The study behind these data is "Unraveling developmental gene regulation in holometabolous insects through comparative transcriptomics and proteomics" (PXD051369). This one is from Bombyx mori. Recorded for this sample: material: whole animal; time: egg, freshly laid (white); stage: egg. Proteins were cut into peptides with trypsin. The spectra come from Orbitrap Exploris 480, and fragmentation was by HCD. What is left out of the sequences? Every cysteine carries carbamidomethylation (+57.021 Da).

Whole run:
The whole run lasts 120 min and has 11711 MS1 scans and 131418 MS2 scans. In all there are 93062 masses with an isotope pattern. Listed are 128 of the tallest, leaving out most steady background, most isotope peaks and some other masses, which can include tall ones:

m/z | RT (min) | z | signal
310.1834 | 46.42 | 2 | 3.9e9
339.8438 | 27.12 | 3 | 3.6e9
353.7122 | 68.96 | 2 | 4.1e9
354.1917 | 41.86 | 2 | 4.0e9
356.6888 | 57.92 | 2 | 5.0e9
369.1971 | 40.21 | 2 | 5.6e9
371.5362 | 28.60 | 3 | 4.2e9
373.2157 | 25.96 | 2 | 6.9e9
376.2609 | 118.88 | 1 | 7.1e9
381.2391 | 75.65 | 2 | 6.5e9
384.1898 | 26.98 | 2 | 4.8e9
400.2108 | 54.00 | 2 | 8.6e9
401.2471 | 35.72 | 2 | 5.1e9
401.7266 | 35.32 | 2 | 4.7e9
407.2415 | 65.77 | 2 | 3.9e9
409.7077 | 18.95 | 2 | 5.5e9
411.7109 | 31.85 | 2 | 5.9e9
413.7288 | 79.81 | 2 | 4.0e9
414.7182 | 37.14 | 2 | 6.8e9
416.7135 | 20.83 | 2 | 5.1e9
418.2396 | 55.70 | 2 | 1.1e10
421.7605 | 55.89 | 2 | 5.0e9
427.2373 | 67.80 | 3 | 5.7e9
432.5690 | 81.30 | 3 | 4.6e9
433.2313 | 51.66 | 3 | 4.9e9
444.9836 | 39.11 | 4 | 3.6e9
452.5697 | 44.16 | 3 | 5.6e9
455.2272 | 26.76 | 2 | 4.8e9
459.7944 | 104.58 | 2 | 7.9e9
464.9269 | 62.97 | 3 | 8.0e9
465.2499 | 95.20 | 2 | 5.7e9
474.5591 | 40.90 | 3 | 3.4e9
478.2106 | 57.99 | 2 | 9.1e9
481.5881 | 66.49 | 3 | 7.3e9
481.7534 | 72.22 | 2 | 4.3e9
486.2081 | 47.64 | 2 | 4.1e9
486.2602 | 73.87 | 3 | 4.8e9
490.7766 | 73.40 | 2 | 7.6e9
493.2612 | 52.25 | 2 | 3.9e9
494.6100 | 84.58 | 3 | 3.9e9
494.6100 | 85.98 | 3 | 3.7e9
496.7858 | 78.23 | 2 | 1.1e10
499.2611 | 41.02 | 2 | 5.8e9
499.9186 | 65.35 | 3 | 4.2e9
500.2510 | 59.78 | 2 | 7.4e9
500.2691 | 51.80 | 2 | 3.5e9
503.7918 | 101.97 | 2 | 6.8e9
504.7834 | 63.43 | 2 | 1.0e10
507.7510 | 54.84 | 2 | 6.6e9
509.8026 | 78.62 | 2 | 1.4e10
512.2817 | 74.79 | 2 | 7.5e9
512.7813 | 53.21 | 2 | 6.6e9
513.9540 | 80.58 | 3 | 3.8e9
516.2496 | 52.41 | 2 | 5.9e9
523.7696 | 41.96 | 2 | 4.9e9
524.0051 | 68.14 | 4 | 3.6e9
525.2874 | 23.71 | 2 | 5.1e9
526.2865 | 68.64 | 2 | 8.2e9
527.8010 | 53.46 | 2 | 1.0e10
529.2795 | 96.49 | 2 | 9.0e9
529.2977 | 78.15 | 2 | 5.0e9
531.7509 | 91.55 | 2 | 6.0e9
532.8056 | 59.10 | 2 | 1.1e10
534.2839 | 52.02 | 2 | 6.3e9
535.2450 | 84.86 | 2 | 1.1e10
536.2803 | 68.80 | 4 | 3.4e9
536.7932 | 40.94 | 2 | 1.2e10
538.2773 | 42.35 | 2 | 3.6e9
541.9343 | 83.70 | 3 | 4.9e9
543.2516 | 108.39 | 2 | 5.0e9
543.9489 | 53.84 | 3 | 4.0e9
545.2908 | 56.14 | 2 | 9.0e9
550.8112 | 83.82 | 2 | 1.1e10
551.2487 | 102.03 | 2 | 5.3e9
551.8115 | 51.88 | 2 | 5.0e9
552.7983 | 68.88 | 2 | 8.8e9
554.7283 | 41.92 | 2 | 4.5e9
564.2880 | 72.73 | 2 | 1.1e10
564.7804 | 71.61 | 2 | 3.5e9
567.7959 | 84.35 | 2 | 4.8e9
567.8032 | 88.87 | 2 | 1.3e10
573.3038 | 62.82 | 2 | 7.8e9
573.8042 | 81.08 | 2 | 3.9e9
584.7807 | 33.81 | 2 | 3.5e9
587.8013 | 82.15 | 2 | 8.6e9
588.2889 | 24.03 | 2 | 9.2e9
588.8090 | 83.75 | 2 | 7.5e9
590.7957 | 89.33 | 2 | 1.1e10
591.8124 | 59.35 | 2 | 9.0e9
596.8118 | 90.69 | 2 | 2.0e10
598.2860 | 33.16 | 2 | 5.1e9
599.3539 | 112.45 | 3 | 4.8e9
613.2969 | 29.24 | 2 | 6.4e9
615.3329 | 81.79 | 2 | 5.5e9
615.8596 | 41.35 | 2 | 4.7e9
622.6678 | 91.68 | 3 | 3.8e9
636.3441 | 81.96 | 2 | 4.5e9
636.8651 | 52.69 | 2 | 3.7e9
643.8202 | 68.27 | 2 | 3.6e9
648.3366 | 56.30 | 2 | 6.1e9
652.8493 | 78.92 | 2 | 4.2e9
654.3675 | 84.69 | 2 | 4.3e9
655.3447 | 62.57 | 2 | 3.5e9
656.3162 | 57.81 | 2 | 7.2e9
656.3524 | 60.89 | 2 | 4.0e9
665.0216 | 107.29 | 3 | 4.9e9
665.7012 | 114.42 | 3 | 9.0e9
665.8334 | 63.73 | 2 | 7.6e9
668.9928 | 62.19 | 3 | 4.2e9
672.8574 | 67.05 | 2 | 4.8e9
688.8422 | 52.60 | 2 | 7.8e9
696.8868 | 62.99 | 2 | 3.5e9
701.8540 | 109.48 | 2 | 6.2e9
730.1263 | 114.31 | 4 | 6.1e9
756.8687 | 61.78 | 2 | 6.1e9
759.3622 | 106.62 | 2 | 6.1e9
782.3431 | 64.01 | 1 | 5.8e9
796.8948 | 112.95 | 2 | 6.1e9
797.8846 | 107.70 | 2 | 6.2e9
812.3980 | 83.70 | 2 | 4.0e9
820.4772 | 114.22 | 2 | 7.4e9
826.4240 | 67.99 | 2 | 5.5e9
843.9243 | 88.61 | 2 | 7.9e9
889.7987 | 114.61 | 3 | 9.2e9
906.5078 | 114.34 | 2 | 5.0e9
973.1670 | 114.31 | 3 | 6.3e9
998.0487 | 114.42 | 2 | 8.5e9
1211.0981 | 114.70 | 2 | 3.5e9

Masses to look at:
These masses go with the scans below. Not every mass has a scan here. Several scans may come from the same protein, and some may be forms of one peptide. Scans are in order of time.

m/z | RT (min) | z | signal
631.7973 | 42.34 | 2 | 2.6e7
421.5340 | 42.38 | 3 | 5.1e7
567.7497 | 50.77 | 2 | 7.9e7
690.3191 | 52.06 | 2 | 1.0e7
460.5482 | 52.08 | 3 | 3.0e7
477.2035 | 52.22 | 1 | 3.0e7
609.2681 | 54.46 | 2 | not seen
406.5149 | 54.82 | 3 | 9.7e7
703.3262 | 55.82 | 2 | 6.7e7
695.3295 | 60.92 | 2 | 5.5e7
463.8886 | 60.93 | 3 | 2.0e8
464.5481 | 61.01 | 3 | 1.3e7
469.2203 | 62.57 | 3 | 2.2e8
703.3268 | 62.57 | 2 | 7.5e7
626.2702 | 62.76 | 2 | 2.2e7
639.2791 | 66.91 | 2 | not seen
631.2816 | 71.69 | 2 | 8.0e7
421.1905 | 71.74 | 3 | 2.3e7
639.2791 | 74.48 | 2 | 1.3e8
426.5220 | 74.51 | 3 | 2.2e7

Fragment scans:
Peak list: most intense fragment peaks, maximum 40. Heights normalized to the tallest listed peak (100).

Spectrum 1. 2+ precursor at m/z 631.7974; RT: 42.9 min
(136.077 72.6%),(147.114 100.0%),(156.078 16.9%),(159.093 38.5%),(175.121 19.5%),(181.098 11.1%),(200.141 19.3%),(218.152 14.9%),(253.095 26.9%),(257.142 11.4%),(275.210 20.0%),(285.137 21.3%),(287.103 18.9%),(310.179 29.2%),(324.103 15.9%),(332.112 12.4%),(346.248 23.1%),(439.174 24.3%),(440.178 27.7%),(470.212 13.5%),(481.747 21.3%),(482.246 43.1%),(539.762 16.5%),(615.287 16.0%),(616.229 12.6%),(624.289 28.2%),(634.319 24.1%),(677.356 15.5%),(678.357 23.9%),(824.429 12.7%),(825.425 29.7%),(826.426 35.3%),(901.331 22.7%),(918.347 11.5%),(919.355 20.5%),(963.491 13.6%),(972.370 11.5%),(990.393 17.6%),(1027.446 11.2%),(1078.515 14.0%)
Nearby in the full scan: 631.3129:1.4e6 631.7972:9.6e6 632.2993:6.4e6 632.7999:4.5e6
Peak annotations: y1 (147.114), imm(W) (159.093), y2 (275.210), int(TDD) (332.112), y3 (346.248), b3 (439.174), y6 (677.356), y7 (824.429)
Proposed peptide: WDHFTDDAKK (confidence 0.99)
Source protein: Egg-specific protein (693022, Q17219)

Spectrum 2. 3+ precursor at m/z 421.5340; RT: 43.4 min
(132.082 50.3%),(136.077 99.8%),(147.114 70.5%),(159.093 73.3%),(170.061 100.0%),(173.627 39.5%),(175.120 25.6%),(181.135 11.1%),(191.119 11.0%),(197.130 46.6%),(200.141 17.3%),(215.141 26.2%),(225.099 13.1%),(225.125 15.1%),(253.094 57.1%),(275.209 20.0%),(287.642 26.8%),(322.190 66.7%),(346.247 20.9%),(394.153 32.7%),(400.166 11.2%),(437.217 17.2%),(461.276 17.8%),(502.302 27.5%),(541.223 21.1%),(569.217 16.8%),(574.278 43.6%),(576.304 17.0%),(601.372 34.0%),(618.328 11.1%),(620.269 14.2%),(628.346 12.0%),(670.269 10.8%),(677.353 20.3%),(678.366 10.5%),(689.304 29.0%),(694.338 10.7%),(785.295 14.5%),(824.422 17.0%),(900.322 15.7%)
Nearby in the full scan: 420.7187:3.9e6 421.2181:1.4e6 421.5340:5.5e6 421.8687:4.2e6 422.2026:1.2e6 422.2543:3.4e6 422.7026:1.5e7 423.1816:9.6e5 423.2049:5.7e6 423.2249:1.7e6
The same neutral mass as scan 1, at another charge. The peaks in common include that scan's y1, y2, y3, y6 and y7.
Peak annotations: y1 (147.114), imm(W) (159.093), y3++ (173.627), y2 (275.209), y3 (346.247), int(DHF) (400.166), y4 (461.276), y5 (576.304), y6 (677.353), y7 (824.422)
Proposed peptide: WDHFTDDAKK (confidence 0.99)
Source protein: Egg-specific protein (693022, Q17219)

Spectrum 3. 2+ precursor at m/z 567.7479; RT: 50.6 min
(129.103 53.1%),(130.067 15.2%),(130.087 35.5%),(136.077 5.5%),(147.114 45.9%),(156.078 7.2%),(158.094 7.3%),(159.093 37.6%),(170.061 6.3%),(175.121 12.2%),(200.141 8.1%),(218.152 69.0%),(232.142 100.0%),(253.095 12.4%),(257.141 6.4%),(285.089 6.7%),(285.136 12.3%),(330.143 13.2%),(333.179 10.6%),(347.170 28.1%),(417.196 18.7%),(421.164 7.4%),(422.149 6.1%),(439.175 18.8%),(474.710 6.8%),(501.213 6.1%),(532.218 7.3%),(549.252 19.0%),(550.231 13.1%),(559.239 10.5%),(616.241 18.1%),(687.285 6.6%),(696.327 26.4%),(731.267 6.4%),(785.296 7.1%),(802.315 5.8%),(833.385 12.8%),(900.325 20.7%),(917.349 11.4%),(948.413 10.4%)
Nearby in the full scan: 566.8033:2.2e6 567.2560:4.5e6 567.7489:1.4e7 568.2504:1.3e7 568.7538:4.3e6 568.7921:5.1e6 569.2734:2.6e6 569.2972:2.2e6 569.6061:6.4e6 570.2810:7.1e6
Against scan 2, this peptide measures about 128.10 Da lighter. The peaks in common include that scan's y1. Shifted by that mass: scan 2's y3 to 218.152 (y2 here), y4 to 333.179 (y3 here), y6 to 549.252 (y5 here), y7 to 696.327 (y6 here).
Peak annotations: y1-H2O (129.103), y1-NH3 (130.087), y1 (147.114), imm(W) (159.093), y2-H2O (200.141), y2 (218.152), int(DH) (253.095), int(HF-CO) (257.141), int(HF) (285.136), y3 (333.179), y7++ (417.196), b3-H2O (421.164), b3 (439.175), y8++ (474.710), int(DHFT) (501.213), y5 (549.252), prec-NH3++ (559.239), y6 (696.327), b6 (802.315), y7 (833.385), b7 (917.349), y8 (948.413)
Proposed peptide: WDHFTDDAK (confidence 0.99)
Source protein: Egg-specific protein (693022, Q17219)

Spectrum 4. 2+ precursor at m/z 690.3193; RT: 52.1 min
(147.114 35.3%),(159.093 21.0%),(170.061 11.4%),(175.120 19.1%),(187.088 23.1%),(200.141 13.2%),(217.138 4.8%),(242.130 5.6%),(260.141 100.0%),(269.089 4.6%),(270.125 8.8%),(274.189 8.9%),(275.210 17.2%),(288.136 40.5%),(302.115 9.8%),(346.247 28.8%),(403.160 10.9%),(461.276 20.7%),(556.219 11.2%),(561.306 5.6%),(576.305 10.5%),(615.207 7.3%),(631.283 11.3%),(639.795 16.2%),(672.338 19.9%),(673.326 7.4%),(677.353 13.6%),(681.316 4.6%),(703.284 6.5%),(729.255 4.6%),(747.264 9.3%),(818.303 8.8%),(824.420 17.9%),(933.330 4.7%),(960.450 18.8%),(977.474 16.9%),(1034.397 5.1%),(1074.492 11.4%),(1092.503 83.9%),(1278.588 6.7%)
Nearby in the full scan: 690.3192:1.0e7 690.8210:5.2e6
Relative to scan 1, the neutral mass is about 117.04 Da heavier. The peaks in common include scan 1's y1, y2, y3, y6 and y7. Shifted by that mass: that scan's b3 to 556.219 (b4 here).
Peak annotations: y1 (147.114), imm(W) (159.093), int(AK) (200.141), a2 (260.141), int(DH[+15.9949]) (269.089), b2-H2O (270.125), y2 (275.210), b2 (288.136), int(WD) (302.115), y3 (346.247), b3 (403.160), y4 (461.276), b4 (556.219), y5 (576.305), y10-NH3++ (631.283), y10++ (639.795), y6 (677.353), prec-H2O++ (681.316), b5 (703.284), y7 (824.420), y8-NH3 (960.450), y8 (977.474), b8 (1034.397), y9-H2O (1074.492), y9 (1092.503), y10 (1278.588)
Proposed peptide: TWDH[+15.9949]FTDDAKK (confidence 0.90)
Source protein: Egg-specific protein (693022, Q17219)

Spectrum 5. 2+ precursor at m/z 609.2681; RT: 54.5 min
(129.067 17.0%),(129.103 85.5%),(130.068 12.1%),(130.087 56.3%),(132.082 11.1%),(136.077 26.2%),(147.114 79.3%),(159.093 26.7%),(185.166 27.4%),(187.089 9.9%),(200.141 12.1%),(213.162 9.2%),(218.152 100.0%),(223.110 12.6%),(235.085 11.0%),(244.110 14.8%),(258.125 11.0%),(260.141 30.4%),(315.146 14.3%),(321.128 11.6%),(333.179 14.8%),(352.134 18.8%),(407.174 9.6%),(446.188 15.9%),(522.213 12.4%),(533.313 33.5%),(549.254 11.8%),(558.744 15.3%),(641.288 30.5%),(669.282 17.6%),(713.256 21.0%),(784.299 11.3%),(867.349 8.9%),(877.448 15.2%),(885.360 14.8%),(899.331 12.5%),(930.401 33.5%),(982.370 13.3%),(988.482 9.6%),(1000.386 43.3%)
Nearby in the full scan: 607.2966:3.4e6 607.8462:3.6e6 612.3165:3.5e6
Compared with scan 3, this peptide measures about 83.04 Da heavier. The peaks in common include that scan's y1, y2, y3 and y5. Shifted by that mass: scan 3's b3 to 522.213 (b4 here), b6 to 885.360 (b7 here), b7 to 1000.386 (b8 here).
Peak annotations: y1-H2O (129.103), y1-NH3 (130.087), y1 (147.114), imm(W) (159.093), y2-H2O (200.141), y2 (218.152), int(D[-18.0106]H) (235.085), a2 (260.141), y3 (333.179), b4 (522.213), y5 (549.254), y9++ (558.744), a5 (641.288), b5 (669.282), b7-H2O (867.349), b7 (885.360), y8 (930.401), b8-H2O (982.370), b8 (1000.386)
Proposed peptide: TWD[-18.0106]HFTDDAK (confidence 0.85) or none of these (confidence 0.15)
Source protein: Egg-specific protein (693022, Q17219)

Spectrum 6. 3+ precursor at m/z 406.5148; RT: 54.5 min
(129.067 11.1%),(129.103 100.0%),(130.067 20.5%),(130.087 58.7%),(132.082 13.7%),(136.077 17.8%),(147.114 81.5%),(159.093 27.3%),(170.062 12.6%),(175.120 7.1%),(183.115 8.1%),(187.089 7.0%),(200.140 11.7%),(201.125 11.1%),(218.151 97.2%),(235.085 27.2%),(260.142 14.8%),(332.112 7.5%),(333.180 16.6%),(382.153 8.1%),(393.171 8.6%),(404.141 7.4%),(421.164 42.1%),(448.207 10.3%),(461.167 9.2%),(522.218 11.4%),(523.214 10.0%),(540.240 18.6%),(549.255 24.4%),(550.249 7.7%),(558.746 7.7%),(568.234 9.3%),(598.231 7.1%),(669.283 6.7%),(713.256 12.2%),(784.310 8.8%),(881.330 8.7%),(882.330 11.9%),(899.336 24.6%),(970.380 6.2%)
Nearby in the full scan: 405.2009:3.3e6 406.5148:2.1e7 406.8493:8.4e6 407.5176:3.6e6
The same neutral mass as scan 5, in a different charge state and at about the same time. Shared peaks include that scan's b4, b5, y1, y2, y3, y5 and y9++.
Peak annotations: y1-H2O (129.103), y1-NH3 (130.087), y1 (147.114), imm(W) (159.093), y2-H2O (200.140), y2-NH3 (201.125), y2 (218.151), int(D[-18.0106]H) (235.085), a2 (260.142), int(TDD) (332.112), y3 (333.180), int(D[-18.0106]HF) (382.153), int(WD[-18.0106]H) (421.164), y4 (448.207), b4 (522.218), y5 (549.255), y9++ (558.746), int(WD[-18.0106]HF) (568.234), b5 (669.283)
Proposed peptide: TWD[-18.0106]HFTDDAK (confidence 0.80) or T[-18.0106]WDHFTDDAK (confidence 0.05) or none of these (confidence 0.15)
Source protein: Egg-specific protein (693022, Q17219)

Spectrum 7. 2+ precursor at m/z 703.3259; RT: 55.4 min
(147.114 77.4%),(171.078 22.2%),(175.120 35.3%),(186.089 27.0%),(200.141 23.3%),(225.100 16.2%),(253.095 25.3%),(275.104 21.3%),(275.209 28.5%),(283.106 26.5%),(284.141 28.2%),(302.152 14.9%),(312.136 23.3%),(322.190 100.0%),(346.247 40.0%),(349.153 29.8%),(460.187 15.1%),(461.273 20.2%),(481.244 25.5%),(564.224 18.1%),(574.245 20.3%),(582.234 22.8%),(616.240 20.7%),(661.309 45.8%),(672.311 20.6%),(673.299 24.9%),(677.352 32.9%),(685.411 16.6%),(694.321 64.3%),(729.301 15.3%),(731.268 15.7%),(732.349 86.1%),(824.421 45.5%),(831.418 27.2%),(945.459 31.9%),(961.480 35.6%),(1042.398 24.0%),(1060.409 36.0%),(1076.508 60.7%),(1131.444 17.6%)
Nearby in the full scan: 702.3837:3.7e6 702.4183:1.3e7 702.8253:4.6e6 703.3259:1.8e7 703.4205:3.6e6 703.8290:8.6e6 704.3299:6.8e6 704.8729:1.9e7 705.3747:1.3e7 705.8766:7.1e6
Compared with scan 4, this peptide measures about 26.01 Da heavier. Shared peaks include that scan's y1, y2, y3, y4, y6 and y7. Moved by the same mass: that scan's b4 to 582.234, b5 to 729.301, b8 to 1060.409.
Peak annotations: y1 (147.114), int(AK) (200.141), int(DH-CO) (225.100), int(DH) (253.095), y2 (275.209), a2 (302.152), b2-H2O (312.136), y3 (346.247), y4 (461.273), y8++ (481.244), b4-H2O (564.224), b4 (582.234), y6 (677.352), prec-H2O++ (694.321), b5 (729.301), y7 (824.421), y8 (961.480), b8-H2O (1042.398), b8 (1060.409), y9 (1076.508), b9 (1131.444)
Proposed peptide: [+42.0106]-TWDHFTDDAKK (confidence 0.90)
Source protein: Egg-specific protein (693022, Q17219)

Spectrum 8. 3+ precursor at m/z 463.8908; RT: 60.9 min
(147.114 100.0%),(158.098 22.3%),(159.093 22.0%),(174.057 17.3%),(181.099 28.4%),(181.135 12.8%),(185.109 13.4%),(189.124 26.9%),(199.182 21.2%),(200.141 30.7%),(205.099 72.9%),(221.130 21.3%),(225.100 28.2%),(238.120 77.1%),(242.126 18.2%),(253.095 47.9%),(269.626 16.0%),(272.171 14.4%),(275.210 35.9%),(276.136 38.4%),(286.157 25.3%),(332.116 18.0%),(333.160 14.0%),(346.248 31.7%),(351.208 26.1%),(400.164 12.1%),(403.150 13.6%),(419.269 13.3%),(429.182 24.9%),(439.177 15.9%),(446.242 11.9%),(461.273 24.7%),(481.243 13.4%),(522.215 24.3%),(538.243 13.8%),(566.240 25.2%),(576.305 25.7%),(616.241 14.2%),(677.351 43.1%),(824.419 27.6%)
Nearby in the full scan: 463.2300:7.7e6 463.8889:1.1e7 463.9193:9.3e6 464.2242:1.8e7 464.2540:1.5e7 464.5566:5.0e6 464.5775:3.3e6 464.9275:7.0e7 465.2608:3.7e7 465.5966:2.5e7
Compared with scan 4, the neutral mass is about 10.03 Da heavier. Recurring here: scan 4's y1, y2, y3, y4, y5, y6 and y7. Shifted by that mass: that scan's b4 to 566.240.
Peak annotations: y1 (147.114), imm(W) (159.093), y2 (275.210), a2 (286.157), y3 (346.248), int(DHF) (400.164), int(TDDA) (403.150), b3 (429.182), int(WDH) (439.177), y4 (461.273), y8++ (481.243), a4 (538.243), b4 (566.240), y5 (576.305), y6 (677.351), y7 (824.419)
Proposed peptide: [+26.0157]-TWDHFTDDAKK (confidence 0.90)
Source protein: Egg-specific protein (693022, Q17219)

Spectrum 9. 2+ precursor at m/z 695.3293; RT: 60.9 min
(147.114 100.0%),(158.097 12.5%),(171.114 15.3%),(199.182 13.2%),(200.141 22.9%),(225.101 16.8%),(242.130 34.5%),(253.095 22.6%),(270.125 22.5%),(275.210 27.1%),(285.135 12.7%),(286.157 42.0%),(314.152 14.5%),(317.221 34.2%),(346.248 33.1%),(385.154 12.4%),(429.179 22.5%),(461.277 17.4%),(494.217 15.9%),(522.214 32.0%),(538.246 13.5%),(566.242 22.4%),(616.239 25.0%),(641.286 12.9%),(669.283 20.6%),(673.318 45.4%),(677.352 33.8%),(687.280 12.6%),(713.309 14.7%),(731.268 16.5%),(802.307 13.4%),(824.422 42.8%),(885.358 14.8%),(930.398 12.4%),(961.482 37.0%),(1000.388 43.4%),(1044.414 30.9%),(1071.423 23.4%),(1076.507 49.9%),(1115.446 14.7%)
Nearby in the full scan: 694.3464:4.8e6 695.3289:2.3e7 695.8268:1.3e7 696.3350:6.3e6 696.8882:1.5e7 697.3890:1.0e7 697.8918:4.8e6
Same neutral mass as scan 8, in a different charge state and at about the same time. Shared peaks include scan 8's b3, b4, y1, y2, y3, y4, y6 and y7.
Peak annotations: y1 (147.114), int(AK) (200.141), int(DH-CO) (225.101), int(DH) (253.095), y2 (275.210), int(HF) (285.135), a2 (286.157), b2 (314.152), y3 (346.248), b3 (429.179), y4 (461.277), a4 (538.246), b4 (566.242), y6 (677.352), b5 (713.309), y7 (824.422), y8 (961.482), b8 (1044.414), y9 (1076.507), b9 (1115.446)
Proposed peptide: [+26.0157]-TWDHFTDDAKK (confidence 0.85) or none of these (confidence 0.15)
Source protein: Egg-specific protein (693022, Q17219)

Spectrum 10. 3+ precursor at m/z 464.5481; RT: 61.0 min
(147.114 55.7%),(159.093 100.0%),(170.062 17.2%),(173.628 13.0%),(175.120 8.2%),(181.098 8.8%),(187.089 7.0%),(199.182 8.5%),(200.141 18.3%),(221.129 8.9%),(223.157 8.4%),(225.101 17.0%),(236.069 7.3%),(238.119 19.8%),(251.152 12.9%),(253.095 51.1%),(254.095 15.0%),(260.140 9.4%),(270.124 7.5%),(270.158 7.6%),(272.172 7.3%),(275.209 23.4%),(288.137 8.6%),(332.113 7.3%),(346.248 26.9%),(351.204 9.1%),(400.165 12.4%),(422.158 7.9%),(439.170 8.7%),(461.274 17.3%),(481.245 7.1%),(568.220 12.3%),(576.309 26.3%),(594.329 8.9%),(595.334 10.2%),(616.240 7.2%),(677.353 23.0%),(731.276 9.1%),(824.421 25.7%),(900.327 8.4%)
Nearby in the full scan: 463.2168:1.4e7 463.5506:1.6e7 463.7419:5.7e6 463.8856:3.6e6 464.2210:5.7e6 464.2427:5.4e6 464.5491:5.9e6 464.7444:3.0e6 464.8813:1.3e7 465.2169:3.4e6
Relative to scan 8, the neutral mass is about 1.97 Da heavier. Shared peaks include that scan's y1, y2, y3, y4, y5, y6, y7 and y8++. Shifted by that mass: that scan's b4 to 568.220.
Peak annotations: y1 (147.114), imm(W) (159.093), y3++ (173.628), int(AK) (200.141), int(DH-CO) (225.101), int(DH) (253.095), y2 (275.209), a2 (288.137), int(TDD) (332.113), y3 (346.248), int(DHF) (400.165), y4 (461.274), y8++ (481.245), b4 (568.220), y5 (576.309), y6 (677.353), y7 (824.421)
Proposed peptide: [+27.9949]-TWDHFTDDAKK (confidence 0.80) or none of these (confidence 0.20)
Source protein: Egg-specific protein (693022, Q17219), if the peptide is right

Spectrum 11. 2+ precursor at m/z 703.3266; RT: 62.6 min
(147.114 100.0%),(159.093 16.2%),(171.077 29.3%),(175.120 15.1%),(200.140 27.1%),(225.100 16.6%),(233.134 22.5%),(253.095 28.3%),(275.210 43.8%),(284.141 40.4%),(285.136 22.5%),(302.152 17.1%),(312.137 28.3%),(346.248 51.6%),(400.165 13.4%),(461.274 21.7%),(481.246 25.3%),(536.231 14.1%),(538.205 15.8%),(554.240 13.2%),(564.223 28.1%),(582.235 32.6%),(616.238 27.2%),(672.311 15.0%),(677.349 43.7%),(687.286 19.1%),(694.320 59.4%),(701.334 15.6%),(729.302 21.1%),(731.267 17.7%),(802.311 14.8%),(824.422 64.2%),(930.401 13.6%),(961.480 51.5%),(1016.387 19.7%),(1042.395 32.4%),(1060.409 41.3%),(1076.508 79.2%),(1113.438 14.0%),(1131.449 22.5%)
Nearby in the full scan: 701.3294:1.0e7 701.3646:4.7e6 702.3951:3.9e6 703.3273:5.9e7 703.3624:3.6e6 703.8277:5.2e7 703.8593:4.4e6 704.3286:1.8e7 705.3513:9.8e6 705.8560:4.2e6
Same precursor as scan 7, but 7 min later. The peaks in common include that scan's y2, y3, y4, y6, y7, y8, y8++ and y9.
Peak annotations: y1 (147.114), imm(W) (159.093), int(AK) (200.140), int(DH-CO) (225.100), int(DH) (253.095), y2 (275.210), int(HF) (285.136), a2 (302.152), b2-H2O (312.137), y3 (346.248), int(DHF) (400.165), y4 (461.274), y8++ (481.246), a4 (554.240), b4-H2O (564.223), b4 (582.235), y6 (677.349), prec-H2O++ (694.320), b5 (729.302), y7 (824.422), y8 (961.480), b8-H2O (1042.395), b8 (1060.409), y9 (1076.508), b9-H2O (1113.438), b9 (1131.449)
Proposed peptide: [+42.0106]-TWDHFTDDAKK (confidence 0.90)
Source protein: Egg-specific protein (693022, Q17219)

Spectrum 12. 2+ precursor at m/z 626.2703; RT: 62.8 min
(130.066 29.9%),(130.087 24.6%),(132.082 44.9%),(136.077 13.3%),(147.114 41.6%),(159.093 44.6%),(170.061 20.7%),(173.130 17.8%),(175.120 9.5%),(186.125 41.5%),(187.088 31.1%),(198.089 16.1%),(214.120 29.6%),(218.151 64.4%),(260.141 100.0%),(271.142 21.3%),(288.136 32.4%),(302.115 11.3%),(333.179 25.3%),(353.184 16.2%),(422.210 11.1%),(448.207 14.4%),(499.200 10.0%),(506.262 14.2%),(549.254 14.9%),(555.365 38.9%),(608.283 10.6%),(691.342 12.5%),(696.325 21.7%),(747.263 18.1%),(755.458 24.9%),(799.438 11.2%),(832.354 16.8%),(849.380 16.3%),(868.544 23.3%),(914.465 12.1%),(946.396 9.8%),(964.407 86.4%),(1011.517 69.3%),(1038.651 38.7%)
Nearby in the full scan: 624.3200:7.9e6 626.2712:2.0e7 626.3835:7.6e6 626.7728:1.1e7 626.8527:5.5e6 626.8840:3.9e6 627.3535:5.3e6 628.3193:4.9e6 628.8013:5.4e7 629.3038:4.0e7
Compared with scan 4, this peptide measures about 128.10 Da lighter. Recurring here: that scan's b2 and y1. Shifted by that mass: scan 4's y3 to 218.151 (y2 here), y4 to 333.179 (y3 here), y5 to 448.207 (y4 here), y6 to 549.254 (y5 here), y7 to 696.325 (y6 here).
Peak annotations: y1-NH3 (130.087), y1 (147.114), imm(W) (159.093), y2 (218.151), a2 (260.141), b2 (288.136), int(WD) (302.115), y3 (333.179), y4 (448.207), y5 (549.254), y6 (696.325), y7-NH3 (832.354), y7 (849.380), y8-H2O (946.396), y8 (964.407)
Proposed peptide: TWDH[+15.9949]FTDDAK (confidence 0.90)
Source protein: Egg-specific protein (693022, Q17219)

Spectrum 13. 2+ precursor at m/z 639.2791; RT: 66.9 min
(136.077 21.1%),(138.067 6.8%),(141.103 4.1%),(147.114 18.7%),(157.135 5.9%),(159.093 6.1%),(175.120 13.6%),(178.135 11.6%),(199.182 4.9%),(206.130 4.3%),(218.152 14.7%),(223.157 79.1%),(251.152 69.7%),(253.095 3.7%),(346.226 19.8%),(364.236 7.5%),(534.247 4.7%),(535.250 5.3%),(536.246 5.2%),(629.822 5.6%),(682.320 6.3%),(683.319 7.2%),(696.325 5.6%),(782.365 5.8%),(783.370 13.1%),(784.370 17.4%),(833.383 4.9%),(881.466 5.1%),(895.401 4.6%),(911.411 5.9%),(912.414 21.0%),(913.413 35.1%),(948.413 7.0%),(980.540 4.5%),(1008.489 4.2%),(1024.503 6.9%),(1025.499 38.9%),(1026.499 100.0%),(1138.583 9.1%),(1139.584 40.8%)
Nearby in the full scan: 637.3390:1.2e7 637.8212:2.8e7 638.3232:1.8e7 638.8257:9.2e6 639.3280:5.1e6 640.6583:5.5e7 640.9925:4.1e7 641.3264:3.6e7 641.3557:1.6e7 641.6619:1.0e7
Peak annotations: y1 (147.114), imm(W) (159.093), y2 (218.152), y6 (696.325), y7 (833.383), y8 (948.413)
Proposed peptide: [+42.0106]-TWDHFTDDAK (confidence 0.40) or none of these (confidence 0.60)
Source protein: Egg-specific protein (693022, Q17219), if the peptide is right

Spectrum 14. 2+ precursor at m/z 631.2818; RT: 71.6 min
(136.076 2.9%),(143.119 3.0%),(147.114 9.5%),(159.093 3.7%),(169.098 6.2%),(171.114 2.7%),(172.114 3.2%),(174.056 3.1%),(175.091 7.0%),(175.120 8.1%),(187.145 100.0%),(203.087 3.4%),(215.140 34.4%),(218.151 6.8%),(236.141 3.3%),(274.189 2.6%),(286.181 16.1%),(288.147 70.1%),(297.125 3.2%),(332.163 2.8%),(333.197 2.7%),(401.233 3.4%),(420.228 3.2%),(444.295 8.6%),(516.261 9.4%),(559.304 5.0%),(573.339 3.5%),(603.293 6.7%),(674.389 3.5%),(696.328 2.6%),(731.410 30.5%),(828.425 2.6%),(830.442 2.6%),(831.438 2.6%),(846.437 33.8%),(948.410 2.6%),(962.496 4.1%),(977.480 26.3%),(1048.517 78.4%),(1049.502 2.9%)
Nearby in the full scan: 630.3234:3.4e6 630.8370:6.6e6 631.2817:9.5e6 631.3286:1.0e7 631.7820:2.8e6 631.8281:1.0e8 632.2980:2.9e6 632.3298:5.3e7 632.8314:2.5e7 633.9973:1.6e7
Peak annotations: y1 (147.114), imm(W) (159.093), y2 (218.151), y6 (696.328), y8 (948.410)
Proposed peptide: [+26.0157]-TWDHFTDDAK (confidence 0.40) or none of these (confidence 0.60)
Source protein: Egg-specific protein (693022, Q17219), if the peptide is right

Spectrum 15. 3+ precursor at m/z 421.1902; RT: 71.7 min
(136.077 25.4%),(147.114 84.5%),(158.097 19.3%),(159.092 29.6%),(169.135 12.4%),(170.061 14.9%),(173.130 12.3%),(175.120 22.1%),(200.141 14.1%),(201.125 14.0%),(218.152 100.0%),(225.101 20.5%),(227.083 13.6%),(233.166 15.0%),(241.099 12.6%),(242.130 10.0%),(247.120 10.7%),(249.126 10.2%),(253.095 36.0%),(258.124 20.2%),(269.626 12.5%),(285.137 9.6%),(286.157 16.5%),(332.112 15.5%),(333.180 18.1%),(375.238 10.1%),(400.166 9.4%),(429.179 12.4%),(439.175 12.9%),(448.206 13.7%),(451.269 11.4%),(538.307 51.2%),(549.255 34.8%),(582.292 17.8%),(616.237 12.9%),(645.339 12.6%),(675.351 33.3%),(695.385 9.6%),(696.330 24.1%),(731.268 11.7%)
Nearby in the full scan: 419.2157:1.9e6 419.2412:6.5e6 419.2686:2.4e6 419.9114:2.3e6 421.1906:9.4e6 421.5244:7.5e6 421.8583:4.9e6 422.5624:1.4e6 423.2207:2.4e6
Against scan 9, the neutral mass is about 128.10 Da lighter. Shared peaks include scan 9's b3 and y1. Shifted by that mass: scan 9's y3 to 218.152 (y2 here), y4 to 333.180 (y3 here), y6 to 549.255 (y5 here), y7 to 696.330 (y6 here).
Peak annotations: y1 (147.114), imm(W) (159.092), y2-H2O (200.141), y2-NH3 (201.125), y2 (218.152), int(DH-CO) (225.101), int(FT) (249.126), int(DH) (253.095), int(HF) (285.137), a2 (286.157), int(TDD) (332.112), y3 (333.180), int(DHF) (400.166), b3 (429.179), int(WDH) (439.175), y4 (448.206), y5 (549.255), y6 (696.330)
Proposed peptide: [+26.0157]-TWDHFTDDAK (confidence 0.90)
Source protein: Egg-specific protein (693022, Q17219)

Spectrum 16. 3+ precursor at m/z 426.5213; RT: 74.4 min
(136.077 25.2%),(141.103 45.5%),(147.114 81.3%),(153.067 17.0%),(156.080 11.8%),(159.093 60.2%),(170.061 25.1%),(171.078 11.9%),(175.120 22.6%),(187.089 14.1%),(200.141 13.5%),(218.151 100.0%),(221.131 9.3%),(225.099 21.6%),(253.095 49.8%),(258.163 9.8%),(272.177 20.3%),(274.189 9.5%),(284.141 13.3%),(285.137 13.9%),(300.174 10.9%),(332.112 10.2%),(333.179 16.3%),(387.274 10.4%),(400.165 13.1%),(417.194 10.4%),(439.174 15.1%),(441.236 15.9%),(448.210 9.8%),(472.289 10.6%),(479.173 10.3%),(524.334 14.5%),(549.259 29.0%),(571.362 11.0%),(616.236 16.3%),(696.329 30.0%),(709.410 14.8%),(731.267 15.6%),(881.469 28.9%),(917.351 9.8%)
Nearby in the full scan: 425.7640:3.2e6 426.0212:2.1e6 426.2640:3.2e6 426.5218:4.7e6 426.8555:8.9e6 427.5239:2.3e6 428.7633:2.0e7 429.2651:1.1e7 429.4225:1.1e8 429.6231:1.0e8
Compared with scan 7, the neutral mass is about 128.10 Da lighter. Recurring here: scan 7's y1. Moved by the same mass, divided by the ion's charge: scan 7's y3 to 218.151 (y2 here), y4 to 333.179 (y3 here), y6 to 549.259 (y5 here), y7 to 696.329 (y6 here), y8++ to 417.194 (y7++ here).
Peak annotations: y1 (147.114), imm(W) (159.093), y2-H2O (200.141), y2 (218.151), int(TDD) (332.112), y3 (333.179), int(DHF) (400.165), y7++ (417.194), int(WDH) (439.174), y4 (448.210), y5 (549.259), y6 (696.329)
Proposed peptide: [+42.0106]-TWDHFTDDAK (confidence 0.85) or none of these (confidence 0.15)
Source protein: Egg-specific protein (693022, Q17219)

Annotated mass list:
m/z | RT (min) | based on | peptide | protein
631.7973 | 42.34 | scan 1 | WDHFTDDAKK | Egg-specific protein (Q17219)
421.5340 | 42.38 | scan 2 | WDHFTDDAKK | Egg-specific protein (Q17219)
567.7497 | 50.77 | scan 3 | WDHFTDDAK | Egg-specific protein (Q17219)
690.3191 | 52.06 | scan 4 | TWDH[+15.9949]FTDDAKK | Egg-specific protein (Q17219)
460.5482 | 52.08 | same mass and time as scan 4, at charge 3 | TWDH[+15.9949]FTDDAKK | Egg-specific protein (Q17219)
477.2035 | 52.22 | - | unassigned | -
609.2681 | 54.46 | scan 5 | TWD[-18.0106]HFTDDAK | Egg-specific protein (Q17219)
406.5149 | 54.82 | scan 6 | TWD[-18.0106]HFTDDAK (site uncertain) | Egg-specific protein (Q17219)
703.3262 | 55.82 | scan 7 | [+42.0106]-TWDHFTDDAKK | Egg-specific protein (Q17219)
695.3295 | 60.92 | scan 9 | [+26.0157]-TWDHFTDDAKK | Egg-specific protein (Q17219)
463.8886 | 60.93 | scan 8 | [+26.0157]-TWDHFTDDAKK | Egg-specific protein (Q17219)
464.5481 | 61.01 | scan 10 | [+27.9949]-TWDHFTDDAKK (uncertain) | Egg-specific protein (Q17219), if the peptide is right
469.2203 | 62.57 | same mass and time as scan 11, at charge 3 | [+42.0106]-TWDHFTDDAKK | Egg-specific protein (Q17219)
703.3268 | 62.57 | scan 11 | [+42.0106]-TWDHFTDDAKK | Egg-specific protein (Q17219)
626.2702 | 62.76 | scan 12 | TWDH[+15.9949]FTDDAK | Egg-specific protein (Q17219)
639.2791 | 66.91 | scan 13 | [+42.0106]-TWDHFTDDAK (only a guess) | Egg-specific protein (Q17219), if the peptide is right
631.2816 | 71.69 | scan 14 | [+26.0157]-TWDHFTDDAK (only a guess) | Egg-specific protein (Q17219), if the peptide is right
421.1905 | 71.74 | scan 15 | [+26.0157]-TWDHFTDDAK | Egg-specific protein (Q17219)
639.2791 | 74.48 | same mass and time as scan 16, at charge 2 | [+42.0106]-TWDHFTDDAK | Egg-specific protein (Q17219)
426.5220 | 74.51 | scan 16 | [+42.0106]-TWDHFTDDAK | Egg-specific protein (Q17219)

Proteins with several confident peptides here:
- Scans 1, 2, 3, 4, 5, 6, 7, 8, 9, 11, 12, 15 and 16: 4 peptides of Egg-specific protein (693022, Q17219). These scans cover residues 160-170 of its 559 residues. Scans 10, 13 and 14 may belong here too.